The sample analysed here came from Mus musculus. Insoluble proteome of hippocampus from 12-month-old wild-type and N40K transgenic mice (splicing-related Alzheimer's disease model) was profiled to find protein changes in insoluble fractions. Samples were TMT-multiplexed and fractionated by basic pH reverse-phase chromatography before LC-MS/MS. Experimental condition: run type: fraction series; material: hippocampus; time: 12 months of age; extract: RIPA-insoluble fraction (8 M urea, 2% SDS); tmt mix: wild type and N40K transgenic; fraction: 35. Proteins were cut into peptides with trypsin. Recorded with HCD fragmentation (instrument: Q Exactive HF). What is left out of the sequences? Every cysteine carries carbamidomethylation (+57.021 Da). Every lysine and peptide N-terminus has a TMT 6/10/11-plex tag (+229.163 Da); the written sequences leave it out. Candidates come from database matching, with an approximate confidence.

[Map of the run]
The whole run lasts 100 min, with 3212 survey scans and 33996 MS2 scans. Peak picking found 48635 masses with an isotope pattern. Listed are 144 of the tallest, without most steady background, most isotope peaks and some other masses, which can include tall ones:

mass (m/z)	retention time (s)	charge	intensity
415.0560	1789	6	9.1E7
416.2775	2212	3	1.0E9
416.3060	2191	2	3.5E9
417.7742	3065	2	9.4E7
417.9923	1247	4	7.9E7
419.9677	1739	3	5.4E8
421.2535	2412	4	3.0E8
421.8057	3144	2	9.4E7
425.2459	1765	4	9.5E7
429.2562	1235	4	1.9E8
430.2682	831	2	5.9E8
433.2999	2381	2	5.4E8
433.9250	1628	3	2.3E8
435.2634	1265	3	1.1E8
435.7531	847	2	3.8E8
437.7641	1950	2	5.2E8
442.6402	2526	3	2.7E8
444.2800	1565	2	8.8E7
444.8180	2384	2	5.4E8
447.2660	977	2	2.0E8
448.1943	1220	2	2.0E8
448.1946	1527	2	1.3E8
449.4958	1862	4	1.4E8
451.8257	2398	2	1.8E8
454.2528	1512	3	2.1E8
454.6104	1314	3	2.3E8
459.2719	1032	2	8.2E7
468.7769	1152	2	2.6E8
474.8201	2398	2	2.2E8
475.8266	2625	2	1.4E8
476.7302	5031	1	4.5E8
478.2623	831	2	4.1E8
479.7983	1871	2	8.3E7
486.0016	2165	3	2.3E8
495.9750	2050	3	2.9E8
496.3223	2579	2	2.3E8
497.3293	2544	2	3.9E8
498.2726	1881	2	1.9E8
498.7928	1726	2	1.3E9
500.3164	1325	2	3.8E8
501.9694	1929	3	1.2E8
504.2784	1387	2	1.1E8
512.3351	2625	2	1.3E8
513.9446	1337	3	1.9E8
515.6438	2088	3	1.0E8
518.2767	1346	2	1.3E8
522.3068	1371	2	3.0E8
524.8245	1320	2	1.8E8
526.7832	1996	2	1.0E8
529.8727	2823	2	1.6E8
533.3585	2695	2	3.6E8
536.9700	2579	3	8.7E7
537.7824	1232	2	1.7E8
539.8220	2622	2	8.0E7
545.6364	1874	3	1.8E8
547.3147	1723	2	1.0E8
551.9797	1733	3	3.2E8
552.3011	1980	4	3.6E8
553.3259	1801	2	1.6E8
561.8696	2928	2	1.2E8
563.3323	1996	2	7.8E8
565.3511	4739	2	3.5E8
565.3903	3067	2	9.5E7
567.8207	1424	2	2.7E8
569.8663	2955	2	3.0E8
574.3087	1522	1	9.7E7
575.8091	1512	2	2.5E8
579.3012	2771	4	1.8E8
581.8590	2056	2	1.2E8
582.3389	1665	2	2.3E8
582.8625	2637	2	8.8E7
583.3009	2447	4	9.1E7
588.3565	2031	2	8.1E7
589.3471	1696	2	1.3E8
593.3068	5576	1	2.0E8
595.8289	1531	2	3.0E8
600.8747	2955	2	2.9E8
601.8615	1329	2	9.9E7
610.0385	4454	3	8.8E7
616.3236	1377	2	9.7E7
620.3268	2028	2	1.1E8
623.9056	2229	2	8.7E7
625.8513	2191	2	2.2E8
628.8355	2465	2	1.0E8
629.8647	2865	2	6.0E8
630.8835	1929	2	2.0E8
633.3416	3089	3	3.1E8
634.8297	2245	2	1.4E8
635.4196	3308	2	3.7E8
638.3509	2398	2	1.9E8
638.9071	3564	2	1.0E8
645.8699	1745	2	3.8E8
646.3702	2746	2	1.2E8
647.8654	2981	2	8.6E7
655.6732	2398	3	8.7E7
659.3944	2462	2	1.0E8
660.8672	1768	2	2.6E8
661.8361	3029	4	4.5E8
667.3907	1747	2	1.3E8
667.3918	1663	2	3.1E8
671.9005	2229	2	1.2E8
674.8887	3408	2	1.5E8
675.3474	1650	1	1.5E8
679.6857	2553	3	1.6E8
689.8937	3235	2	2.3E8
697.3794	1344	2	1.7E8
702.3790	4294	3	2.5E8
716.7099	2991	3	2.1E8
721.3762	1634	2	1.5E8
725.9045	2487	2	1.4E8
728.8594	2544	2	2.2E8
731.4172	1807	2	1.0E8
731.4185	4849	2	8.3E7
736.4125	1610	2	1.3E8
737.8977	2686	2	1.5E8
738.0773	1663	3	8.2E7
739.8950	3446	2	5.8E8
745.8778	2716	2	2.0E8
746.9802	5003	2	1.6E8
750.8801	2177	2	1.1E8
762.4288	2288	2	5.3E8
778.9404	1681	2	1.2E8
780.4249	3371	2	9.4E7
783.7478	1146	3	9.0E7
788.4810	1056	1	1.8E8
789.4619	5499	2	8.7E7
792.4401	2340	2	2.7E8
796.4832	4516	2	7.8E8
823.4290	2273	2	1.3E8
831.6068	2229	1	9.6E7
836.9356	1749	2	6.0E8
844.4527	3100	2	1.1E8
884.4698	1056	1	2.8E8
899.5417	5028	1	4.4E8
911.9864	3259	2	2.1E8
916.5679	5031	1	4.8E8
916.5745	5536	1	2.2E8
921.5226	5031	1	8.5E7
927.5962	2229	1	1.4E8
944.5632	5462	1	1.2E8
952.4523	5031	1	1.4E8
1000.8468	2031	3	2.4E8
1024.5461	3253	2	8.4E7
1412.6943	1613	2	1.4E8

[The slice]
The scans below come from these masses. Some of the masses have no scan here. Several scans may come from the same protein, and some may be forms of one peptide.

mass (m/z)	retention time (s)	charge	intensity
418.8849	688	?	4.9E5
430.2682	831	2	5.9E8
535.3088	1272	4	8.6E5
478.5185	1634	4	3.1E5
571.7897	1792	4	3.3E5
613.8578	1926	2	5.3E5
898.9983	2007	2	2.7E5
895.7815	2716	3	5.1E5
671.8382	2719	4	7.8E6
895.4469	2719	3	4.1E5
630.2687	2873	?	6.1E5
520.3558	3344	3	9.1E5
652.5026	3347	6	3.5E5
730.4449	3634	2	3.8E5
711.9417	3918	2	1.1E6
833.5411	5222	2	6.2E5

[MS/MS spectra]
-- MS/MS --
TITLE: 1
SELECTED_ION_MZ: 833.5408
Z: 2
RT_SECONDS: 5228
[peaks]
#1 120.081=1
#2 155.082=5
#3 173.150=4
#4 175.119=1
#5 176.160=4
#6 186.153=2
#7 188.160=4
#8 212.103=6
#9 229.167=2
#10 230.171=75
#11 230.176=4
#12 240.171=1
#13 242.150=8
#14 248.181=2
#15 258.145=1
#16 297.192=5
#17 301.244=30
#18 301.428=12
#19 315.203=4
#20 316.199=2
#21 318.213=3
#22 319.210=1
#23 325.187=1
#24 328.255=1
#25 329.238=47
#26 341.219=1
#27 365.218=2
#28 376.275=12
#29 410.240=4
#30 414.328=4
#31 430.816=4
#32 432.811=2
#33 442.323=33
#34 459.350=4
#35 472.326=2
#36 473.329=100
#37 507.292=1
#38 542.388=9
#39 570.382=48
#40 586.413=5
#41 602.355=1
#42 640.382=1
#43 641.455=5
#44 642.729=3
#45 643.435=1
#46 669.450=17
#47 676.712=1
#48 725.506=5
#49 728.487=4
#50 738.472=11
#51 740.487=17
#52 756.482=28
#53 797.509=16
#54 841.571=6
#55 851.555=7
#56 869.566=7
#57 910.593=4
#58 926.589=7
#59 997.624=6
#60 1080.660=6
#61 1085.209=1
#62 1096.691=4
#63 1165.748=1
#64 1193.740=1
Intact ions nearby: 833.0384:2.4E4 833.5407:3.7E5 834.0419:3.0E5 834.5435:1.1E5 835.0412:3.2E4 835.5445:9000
Matched peaks:
mz,ion
376.275,y1 +K
473.329,y2 +P
586.413,y3 +L
643.435,y4 +G
740.487,y5 +P
797.509,y6 +G
910.593,y7 +I
997.624,y8 +S
1096.691,y9 +V
329.238,b1 +V
442.323,b2 +L
570.382,b3 +Q
669.450,b4 +V
756.482,b5 +S
869.566,b6 +I
926.589,b7 +G
1080.660,b9 +PG
1193.740,b10 +L
738.472,b5-H2O
851.555,b6-H2O
301.244,a1
414.328,a2
542.388,a3
641.455,a4
728.487,a5
841.571,a6
1165.748,a10
155.082,internal GP
212.103,internal GPG
242.150,internal LQ
258.145,internal SIG
325.187,internal IGPG
341.219,internal LQV
365.218,internal PGLP
230.171,whole tag
Peptide: VLQVSIGPGLPK
P(correct): 99%
Protein: Unconventional myosin-Ie (Myo1e, E9Q634)

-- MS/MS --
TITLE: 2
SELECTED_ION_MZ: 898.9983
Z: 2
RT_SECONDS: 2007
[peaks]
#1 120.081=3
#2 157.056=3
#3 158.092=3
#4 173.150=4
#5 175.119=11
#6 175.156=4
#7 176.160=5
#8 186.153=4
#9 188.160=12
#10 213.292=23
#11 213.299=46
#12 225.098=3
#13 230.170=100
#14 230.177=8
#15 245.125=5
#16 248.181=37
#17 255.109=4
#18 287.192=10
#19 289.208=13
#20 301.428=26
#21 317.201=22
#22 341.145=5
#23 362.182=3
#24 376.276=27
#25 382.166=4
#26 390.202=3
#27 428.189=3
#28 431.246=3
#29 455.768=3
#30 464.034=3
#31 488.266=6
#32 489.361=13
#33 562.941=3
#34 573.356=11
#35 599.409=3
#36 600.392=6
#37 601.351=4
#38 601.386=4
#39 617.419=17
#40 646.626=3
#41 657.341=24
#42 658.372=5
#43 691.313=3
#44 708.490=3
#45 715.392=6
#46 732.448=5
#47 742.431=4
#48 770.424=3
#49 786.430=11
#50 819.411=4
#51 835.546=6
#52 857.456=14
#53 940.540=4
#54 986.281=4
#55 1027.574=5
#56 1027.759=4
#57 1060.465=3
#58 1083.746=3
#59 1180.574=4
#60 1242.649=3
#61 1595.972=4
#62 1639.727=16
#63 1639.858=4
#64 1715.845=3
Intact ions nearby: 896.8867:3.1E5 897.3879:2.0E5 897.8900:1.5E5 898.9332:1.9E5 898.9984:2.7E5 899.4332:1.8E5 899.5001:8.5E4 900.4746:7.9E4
Matched peaks:
mz,ion
376.276,y1 +K
489.361,y2 +L
617.419,y3 +Q
732.448,y4 +D
940.540,y6 +HA
1027.574,y7 +S
317.201,b1 +S
657.341,b4 +PEN
770.424,b5 +I
857.456,b6 +S
1180.574,b9 +HAD
599.409,y3-H2O
600.392,y3-NH3
289.208,a1
742.431,a5
341.145,internal PEN
230.170,whole tag
Peptide: SPENISHADQLK
P(correct): 99%
Protein: Cyclin-dependent kinase-like 5 (Cdkl5, Q3UTQ8)

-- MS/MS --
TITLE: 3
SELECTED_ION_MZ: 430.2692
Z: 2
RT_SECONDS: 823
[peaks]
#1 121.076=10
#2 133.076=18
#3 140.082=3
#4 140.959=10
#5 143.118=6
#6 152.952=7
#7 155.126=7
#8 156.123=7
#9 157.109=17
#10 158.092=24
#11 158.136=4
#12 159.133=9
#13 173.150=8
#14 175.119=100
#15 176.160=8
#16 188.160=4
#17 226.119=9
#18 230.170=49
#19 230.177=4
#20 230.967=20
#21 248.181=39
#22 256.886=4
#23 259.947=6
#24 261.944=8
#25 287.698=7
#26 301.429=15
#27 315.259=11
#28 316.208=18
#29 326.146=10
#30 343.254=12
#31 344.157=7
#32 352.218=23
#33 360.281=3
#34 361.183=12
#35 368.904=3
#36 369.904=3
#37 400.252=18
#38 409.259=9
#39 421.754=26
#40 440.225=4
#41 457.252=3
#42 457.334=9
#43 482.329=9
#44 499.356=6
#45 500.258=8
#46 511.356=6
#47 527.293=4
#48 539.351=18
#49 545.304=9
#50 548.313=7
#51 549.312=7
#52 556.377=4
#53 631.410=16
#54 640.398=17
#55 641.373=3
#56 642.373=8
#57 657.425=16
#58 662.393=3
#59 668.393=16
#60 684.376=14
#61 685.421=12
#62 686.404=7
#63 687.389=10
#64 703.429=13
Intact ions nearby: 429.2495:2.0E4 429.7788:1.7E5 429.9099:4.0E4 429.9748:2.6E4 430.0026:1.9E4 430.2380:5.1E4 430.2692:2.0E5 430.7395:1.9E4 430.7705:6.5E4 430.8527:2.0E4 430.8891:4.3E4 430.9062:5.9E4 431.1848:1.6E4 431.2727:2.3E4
Matched peaks: nothing assigned
Peptide: no confident match

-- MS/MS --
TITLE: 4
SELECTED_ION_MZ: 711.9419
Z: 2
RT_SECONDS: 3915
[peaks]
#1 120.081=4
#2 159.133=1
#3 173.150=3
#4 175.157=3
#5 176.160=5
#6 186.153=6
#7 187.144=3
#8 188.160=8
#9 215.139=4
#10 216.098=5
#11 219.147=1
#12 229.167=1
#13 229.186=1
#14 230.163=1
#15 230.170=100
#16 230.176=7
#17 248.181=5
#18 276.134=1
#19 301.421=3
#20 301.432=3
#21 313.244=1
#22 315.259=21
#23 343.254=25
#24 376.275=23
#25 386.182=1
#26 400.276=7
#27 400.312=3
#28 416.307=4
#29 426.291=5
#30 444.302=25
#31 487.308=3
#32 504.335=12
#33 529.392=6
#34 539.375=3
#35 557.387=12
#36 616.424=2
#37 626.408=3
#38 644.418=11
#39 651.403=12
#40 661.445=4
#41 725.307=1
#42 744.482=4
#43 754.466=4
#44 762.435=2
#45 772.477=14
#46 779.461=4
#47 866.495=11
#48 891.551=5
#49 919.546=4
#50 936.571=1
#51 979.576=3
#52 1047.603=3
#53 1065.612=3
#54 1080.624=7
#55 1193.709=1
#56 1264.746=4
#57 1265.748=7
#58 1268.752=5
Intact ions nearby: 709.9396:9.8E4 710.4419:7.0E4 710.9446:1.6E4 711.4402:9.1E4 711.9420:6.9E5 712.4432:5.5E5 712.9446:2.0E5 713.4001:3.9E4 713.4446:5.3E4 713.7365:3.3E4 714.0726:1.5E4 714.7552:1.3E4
Matched peaks:
mz,ion
376.275,y1 +K
504.335,y2 +Q
651.403,y3 +F
779.461,y4 +Q
866.495,y5 +S
979.576,y6 +L
1080.624,y7 +T
343.254,b1 +L
444.302,b2 +T
557.387,b3 +L
644.418,b4 +S
772.477,b5 +Q
919.546,b6 +F
1047.603,b7 +Q
487.308,y2-NH3
762.435,y4-NH3
426.291,b2-H2O
539.375,b3-H2O
626.408,b4-H2O
754.466,b5-H2O
315.259,a1
416.307,a2
529.392,a3
616.424,a4
744.482,a5
891.551,a6
187.144,internal TL-CO
215.139,internal TL
216.098,internal SQ
276.134,internal QF
120.081,immonium F
230.170,whole tag
Peptide: LTLSQFQK
P(correct): 99%
Protein: Nuclear pore complex protein Nup93 (Nup93, Q8BJ71)

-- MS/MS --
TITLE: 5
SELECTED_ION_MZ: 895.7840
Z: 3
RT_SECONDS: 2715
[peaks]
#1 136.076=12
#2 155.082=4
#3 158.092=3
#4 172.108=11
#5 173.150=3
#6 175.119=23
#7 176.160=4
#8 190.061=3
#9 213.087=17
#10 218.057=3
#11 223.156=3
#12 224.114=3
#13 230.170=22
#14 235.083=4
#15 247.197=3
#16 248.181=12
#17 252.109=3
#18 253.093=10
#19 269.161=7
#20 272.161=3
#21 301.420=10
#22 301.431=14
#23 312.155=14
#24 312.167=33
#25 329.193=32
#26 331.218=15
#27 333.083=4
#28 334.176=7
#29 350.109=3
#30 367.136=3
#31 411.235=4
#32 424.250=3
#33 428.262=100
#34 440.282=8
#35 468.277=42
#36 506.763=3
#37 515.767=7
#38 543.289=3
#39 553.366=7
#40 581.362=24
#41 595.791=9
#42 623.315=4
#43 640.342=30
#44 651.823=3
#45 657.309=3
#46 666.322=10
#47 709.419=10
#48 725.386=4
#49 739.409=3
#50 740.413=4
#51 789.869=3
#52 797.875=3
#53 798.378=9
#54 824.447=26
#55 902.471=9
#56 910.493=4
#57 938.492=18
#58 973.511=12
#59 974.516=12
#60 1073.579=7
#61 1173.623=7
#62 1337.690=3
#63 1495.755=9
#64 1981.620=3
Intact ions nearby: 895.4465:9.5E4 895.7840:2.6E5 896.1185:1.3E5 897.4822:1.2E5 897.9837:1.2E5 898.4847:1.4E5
Matched peaks:
mz,ion
175.119,y1 +R
329.193,y3 +PG
428.262,y4 +V
543.289,y5 +D
640.342,y6 +P
739.409,y7 +V
902.471,y8 +Y
973.511,y9 +A
1173.623,y11 +TV
331.218,b1 +T
468.277,b2 +H
581.362,b3 +I
709.419,b4 +Q
824.447,b5 +D
938.492,b6 +N
595.791,b8²⁺ +HD
158.092,y1-NH3
312.167,y3-NH3
411.235,y4-NH3
623.315,y6-NH3
797.875,b12-H2O²⁺
440.282,a2
553.366,a3
910.493,a6
155.082,internal PG
213.087,internal PD
224.114,internal NH-CO
252.109,internal NH
253.093,internal HD
272.161,internal TVA
312.155,internal VPD
334.176,internal VAY
367.136,internal DNH
136.076,immonium Y
230.170,whole tag
740.413,y7 isotope
798.378,b12-H2O²⁺ isotope
974.516,y9 isotope
Peptide: THIQDNHDGTYTVAYVPDVPGR with an M+1 precursor
P(correct): 99%
Protein: Filamin-A (Flna, Q8BTM8)

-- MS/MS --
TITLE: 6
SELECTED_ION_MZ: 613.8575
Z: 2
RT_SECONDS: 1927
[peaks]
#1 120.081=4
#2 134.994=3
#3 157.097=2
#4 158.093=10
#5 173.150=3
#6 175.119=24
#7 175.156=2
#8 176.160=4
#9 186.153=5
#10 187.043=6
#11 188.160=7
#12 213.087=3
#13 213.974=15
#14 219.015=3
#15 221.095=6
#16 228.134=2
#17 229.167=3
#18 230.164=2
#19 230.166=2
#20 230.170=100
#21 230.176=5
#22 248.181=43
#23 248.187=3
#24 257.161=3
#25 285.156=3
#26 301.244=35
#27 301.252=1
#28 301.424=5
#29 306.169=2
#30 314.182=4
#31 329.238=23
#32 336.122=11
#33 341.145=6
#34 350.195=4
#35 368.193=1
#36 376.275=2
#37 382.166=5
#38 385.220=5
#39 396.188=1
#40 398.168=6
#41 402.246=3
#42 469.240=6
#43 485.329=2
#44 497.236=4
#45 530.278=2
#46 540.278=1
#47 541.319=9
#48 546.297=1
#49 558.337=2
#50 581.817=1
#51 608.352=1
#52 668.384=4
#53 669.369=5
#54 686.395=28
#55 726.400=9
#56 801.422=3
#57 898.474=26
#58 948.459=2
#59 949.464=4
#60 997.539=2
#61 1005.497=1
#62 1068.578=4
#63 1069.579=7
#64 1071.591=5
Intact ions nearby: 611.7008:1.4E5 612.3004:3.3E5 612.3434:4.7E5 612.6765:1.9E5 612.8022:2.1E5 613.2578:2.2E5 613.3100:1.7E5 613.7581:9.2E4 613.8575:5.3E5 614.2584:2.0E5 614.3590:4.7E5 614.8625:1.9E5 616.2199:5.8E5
Matched peaks:
mz,ion
175.119,y1 +R
402.246,y4 +AGV
558.337,y6 +GV
686.395,y7 +Q
801.422,y8 +D
898.474,y9 +P
329.238,b1 +V
541.319,b3 +PD
726.400,b5 +QG
158.093,y1-NH3
257.161,y2-NH3
314.182,y3-NH3
385.220,y4-NH3
301.244,a1
228.134,internal GVA
285.156,internal QGV
341.145,internal PDQ
398.168,internal PDQG
497.236,internal PDQGV
230.170,whole tag
Peptide: VPDQGVAGVR
P(correct): 99%
Protein: Unconventional myosin-Ie (Myo1e, E9Q634)

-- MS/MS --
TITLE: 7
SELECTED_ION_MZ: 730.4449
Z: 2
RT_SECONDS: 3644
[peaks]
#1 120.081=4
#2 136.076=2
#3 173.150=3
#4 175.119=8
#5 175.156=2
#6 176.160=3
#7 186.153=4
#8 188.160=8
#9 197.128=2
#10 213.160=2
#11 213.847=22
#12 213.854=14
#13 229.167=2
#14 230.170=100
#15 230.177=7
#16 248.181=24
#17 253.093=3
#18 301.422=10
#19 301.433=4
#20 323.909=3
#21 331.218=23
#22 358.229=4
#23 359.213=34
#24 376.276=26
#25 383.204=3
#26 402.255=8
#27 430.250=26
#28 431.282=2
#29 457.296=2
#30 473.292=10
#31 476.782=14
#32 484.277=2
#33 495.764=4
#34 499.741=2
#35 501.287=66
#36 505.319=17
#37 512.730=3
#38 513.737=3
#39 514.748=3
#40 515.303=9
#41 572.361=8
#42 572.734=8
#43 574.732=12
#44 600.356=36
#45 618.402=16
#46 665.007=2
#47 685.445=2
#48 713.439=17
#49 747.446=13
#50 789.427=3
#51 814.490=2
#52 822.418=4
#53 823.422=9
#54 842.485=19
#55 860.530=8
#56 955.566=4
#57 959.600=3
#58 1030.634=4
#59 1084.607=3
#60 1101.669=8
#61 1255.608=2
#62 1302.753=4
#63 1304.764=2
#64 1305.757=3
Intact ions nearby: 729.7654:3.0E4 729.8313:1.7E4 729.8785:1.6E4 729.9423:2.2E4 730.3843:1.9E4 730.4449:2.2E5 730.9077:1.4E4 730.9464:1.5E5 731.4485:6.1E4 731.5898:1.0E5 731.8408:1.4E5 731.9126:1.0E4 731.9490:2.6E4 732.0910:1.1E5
Matched peaks:
mz,ion
376.276,y1 +K
505.319,y2 +E
618.402,y3 +L
747.446,y4 +E
860.530,y5 +L
959.600,y6 +V
1030.634,y7 +A
1101.669,y8 +A
359.213,b1 +E
430.250,b2 +A
501.287,b3 +A
600.356,b4 +V
713.439,b5 +L
842.485,b6 +E
955.566,b7 +L
1084.607,b8 +E
331.218,a1
402.255,a2
473.292,a3
572.361,a4
685.445,a5
814.490,a6
213.160,internal VL
230.170,whole tag
Peptide: EAAVLELEK
P(correct): 99%
Protein: Tyrosine-protein kinase Fer (Fer, P70451)

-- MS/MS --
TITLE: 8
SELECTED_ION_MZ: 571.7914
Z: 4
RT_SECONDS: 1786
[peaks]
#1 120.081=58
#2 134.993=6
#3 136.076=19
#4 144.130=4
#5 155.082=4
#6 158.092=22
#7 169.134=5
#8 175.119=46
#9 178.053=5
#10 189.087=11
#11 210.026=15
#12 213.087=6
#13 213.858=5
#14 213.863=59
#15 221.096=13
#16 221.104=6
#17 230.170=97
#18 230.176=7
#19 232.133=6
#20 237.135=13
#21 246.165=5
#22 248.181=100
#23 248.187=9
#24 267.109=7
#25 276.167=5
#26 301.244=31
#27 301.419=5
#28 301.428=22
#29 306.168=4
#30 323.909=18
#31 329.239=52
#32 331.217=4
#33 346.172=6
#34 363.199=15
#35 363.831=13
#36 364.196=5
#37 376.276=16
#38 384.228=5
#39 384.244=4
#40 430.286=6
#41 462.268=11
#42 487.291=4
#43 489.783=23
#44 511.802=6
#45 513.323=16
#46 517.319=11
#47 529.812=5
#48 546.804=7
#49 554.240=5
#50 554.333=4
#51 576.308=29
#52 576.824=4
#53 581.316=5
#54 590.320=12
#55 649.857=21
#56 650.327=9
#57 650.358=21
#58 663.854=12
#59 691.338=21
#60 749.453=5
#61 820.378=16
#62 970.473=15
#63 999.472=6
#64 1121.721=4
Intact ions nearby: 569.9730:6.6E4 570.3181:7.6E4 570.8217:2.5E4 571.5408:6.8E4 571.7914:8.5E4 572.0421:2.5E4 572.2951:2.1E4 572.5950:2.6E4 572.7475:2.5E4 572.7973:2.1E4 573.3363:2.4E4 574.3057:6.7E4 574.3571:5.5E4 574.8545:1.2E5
Matched peaks:
mz,ion
175.119,y1 +R
276.167,y2 +T
363.199,y3 +S
462.268,y4 +V
576.308,y5 +N
691.338,y6 +N[+0.9840]
346.172,y6²⁺
820.378,y7 +E
329.239,b1 +V
513.323,b3 +PS
489.783,b7²⁺
546.804,b8²⁺ +N
590.320,b9²⁺ +S
663.854,b10²⁺ +F
158.092,y1-NH3
749.453,b5-NH3
581.316,b9-H2O²⁺
301.244,a1
650.327,internal PSPRPD
120.081,immonium F
230.170,whole tag
Peptide: VPSPRPDNSFHEN[+0.9840]NVSTR with an M+1 precursor
P(correct): 85%
Competing matches: anything else - 15%
Protein: Cyclin-dependent kinase-like 5 (Cdkl5, Q3UTQ8)

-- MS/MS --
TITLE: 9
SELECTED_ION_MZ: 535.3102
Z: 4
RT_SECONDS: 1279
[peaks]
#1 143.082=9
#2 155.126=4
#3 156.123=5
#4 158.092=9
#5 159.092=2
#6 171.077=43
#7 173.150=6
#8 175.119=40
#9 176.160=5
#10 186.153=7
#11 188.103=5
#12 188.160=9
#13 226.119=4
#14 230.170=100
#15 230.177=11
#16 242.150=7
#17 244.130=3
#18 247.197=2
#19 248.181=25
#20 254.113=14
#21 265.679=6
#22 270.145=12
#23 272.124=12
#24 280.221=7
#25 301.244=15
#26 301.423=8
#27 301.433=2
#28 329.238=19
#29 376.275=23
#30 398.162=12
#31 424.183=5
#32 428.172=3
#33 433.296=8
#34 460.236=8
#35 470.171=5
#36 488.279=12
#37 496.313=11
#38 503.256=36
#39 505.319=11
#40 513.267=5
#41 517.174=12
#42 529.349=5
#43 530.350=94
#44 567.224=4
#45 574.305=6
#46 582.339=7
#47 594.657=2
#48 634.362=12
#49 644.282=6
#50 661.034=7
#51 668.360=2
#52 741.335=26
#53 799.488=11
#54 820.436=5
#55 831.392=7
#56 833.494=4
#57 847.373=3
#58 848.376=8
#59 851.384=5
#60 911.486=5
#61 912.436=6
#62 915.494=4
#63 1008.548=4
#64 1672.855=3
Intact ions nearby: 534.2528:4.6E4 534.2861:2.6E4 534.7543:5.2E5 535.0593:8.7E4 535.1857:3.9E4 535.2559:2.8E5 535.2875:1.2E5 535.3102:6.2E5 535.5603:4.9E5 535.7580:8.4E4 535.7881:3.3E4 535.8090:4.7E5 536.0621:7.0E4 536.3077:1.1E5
Matched peaks:
mz,ion
376.275,y1 +K
505.319,y2 +E
634.362,y3 +E
496.313,y4²⁺ +K
582.339,y6²⁺ +GD
668.360,y8²⁺ +GD
488.279,b5²⁺
574.305,b7²⁺ +GD
230.170,whole tag
Peptide: KSEGDGDKEEK
P(correct): 90%
Protein: Serrate RNA effector molecule homolog (Srrt, Q99MR6)

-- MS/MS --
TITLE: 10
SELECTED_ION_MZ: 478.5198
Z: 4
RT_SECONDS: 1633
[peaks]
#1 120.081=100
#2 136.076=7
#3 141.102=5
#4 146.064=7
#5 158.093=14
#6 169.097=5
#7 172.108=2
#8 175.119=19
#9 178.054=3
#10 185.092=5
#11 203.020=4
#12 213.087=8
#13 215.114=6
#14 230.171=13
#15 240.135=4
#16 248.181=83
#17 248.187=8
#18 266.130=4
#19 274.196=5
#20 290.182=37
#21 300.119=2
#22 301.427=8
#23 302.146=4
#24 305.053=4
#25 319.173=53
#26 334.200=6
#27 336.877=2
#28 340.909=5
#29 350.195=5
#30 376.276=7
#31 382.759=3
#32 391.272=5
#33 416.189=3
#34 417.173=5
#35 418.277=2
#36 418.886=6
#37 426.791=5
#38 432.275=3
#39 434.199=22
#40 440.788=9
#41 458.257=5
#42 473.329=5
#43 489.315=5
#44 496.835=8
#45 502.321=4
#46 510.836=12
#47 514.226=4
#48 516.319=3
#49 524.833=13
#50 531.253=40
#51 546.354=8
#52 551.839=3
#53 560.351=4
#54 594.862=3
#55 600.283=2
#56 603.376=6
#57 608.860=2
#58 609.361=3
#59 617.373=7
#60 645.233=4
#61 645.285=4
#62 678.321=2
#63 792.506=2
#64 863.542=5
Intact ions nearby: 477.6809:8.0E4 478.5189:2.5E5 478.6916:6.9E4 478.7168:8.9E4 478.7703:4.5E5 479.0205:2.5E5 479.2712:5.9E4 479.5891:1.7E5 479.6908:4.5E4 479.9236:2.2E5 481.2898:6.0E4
Matched peaks:
mz,ion
175.119,y1 +R
319.173,y3 +SG
434.199,y4 +D
531.253,y5 +P
266.130,y5²⁺
678.321,y6 +F
440.788,b6²⁺
489.315,b7²⁺ +P
524.833,b8²⁺ +A
560.351,b9²⁺ +A
617.373,b10²⁺ +N
158.093,y1-NH3
215.114,y2-NH3
302.146,y3-NH3
416.189,y4-H2O
417.173,y4-NH3
514.226,y5-NH3
792.506,b5-NH3
863.542,b6-NH3
432.275,b6-NH3²⁺
516.319,b8-NH3²⁺
551.839,b9-NH3²⁺
608.860,b10-NH3²⁺
141.102,internal PA-CO
169.097,internal PA
185.092,internal PD-CO
213.087,internal PD
240.135,internal APA
300.119,internal PDS
120.081,immonium F
230.171,whole tag
Peptide: RRPAVAPAANFPDSGR
P(correct): 99%
Protein: Tubulin polyglutamylase complex subunit 1 (Tpgs1, Q99MS8)

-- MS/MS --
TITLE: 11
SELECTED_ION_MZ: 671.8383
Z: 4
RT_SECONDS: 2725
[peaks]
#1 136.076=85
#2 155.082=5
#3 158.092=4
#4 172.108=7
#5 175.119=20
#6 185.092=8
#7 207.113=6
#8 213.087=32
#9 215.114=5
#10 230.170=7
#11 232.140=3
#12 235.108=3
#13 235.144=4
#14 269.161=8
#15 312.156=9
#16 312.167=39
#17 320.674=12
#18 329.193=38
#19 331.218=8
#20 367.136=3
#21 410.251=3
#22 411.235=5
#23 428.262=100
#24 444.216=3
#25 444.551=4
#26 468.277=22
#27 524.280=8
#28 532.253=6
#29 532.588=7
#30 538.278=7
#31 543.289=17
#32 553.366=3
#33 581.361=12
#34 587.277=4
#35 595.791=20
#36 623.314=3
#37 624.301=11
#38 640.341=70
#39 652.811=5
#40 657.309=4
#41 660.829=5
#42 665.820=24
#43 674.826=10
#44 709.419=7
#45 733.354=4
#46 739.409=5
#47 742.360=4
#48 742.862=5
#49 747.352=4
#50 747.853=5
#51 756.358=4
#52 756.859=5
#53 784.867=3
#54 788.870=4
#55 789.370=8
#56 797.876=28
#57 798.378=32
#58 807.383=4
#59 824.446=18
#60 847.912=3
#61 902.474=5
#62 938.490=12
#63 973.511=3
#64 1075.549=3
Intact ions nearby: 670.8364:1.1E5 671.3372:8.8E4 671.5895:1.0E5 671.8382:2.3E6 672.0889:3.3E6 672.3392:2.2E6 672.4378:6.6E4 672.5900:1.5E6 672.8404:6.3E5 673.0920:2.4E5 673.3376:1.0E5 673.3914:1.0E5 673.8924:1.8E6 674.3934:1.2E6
Matched peaks:
mz,ion
175.119,y1 +R
232.140,y2 +G
329.193,y3 +P
428.262,y4 +V
543.289,y5 +D
640.341,y6 +P
320.674,y6²⁺
739.409,y7 +V
902.474,y8 +Y
973.511,y9 +A
331.218,b1 +T
468.277,b2 +H
581.361,b3 +I
709.419,b4 +Q
824.446,b5 +D
938.490,b6 +N
1075.549,b7 +H
538.278,b7²⁺
595.791,b8²⁺ +D
624.301,b9²⁺ +G
674.826,b10²⁺ +T
756.358,b11²⁺ +Y
158.092,y1-NH3
215.114,y2-NH3
312.167,y3-NH3
410.251,y4-H2O
411.235,y4-NH3
623.314,y6-NH3
587.277,b8-NH3²⁺
665.820,b10-H2O²⁺
747.352,b11-H2O²⁺
797.876,b12-H2O²⁺
553.366,a3
155.082,internal PG
185.092,internal PD-CO
207.113,internal AY-CO
213.087,internal PD
235.108,internal AY
312.156,internal VPD
367.136,internal DNH
136.076,immonium Y
230.170,whole tag
747.853,b11-H2O²⁺ isotope
756.859,b11²⁺ isotope
798.378,b12-H2O²⁺ isotope
Peptide: THIQDNHDGTYTVAYVPDVPGR
P(correct): 99%
Protein: Filamin-A (Flna, Q8BTM8)

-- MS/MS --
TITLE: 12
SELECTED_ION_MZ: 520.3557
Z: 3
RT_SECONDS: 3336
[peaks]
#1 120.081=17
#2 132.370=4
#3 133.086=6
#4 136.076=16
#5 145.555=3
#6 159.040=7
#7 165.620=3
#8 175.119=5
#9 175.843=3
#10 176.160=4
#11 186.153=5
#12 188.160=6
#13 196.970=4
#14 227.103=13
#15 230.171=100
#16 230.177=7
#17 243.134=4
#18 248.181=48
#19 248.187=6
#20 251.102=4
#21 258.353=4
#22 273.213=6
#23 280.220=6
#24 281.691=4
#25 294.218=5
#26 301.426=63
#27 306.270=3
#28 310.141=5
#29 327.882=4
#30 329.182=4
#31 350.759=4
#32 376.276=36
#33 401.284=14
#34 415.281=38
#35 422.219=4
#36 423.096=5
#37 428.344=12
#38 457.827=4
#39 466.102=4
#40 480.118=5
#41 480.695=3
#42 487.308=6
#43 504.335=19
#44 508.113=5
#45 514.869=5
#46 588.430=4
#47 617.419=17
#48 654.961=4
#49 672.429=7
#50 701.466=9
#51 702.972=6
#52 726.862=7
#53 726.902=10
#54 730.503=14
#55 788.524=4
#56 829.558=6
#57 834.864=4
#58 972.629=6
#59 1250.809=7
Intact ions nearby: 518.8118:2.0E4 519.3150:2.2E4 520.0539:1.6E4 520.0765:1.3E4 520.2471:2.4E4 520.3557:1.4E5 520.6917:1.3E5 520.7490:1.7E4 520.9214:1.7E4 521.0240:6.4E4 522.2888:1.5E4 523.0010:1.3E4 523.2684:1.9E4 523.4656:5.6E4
Matched peaks:
mz,ion
376.276,y1 +K
504.335,y2 +Q
617.419,y3 +L
730.503,y4 +L
972.629,y6 +LE
294.218,b1²⁺ +K
350.759,b2²⁺ +L
829.558,b3 +E
415.281,b3²⁺
487.308,y2-NH3
230.171,whole tag
Peptide: KLELLQK
P(correct): 98%
Protein: Formin-2 (Fmn2, Q9JL04)

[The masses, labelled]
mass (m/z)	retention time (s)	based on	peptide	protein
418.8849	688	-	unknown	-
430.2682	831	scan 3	unknown	-
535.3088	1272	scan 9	KSEGDGDKEEK	Srrt
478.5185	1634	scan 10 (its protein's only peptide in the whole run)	RRPAVAPAANFPDSGR	Tpgs1 (rests on one peptide)
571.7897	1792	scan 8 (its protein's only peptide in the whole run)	VPSPRPDNSFHEN[+0.9840]NVSTR with an M+1 precursor	Cdkl5 (rests on one peptide)
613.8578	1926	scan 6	VPDQGVAGVR	Myo1e
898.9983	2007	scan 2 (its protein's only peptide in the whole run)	SPENISHADQLK	Cdkl5 (rests on one peptide)
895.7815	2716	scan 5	THIQDNHDGTYTVAYVPDVPGR with an M+1 precursor	Flna
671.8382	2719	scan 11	THIQDNHDGTYTVAYVPDVPGR	Flna
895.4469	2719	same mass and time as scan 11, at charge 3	THIQDNHDGTYTVAYVPDVPGR	Flna
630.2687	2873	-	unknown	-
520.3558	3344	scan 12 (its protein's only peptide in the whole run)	KLELLQK	Fmn2 (rests on one peptide)
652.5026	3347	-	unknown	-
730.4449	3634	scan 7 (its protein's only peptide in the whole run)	EAAVLELEK	Fer (rests on one peptide)
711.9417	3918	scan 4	LTLSQFQK	Nup93
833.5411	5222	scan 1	VLQVSIGPGLPK	Myo1e

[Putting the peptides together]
- Scans 1 and 6: 2 peptides of Unconventional myosin-Ie (Myo1e, E9Q634). These scans cover residues 915-926 and 1019-1028 of its 1107 residues.
- Scans 2 and 8: 2 peptides of Cyclin-dependent kinase-like 5 (Cdkl5, Q3UTQ8). These scans cover residues 718-735 and 761-772 of its 938 residues.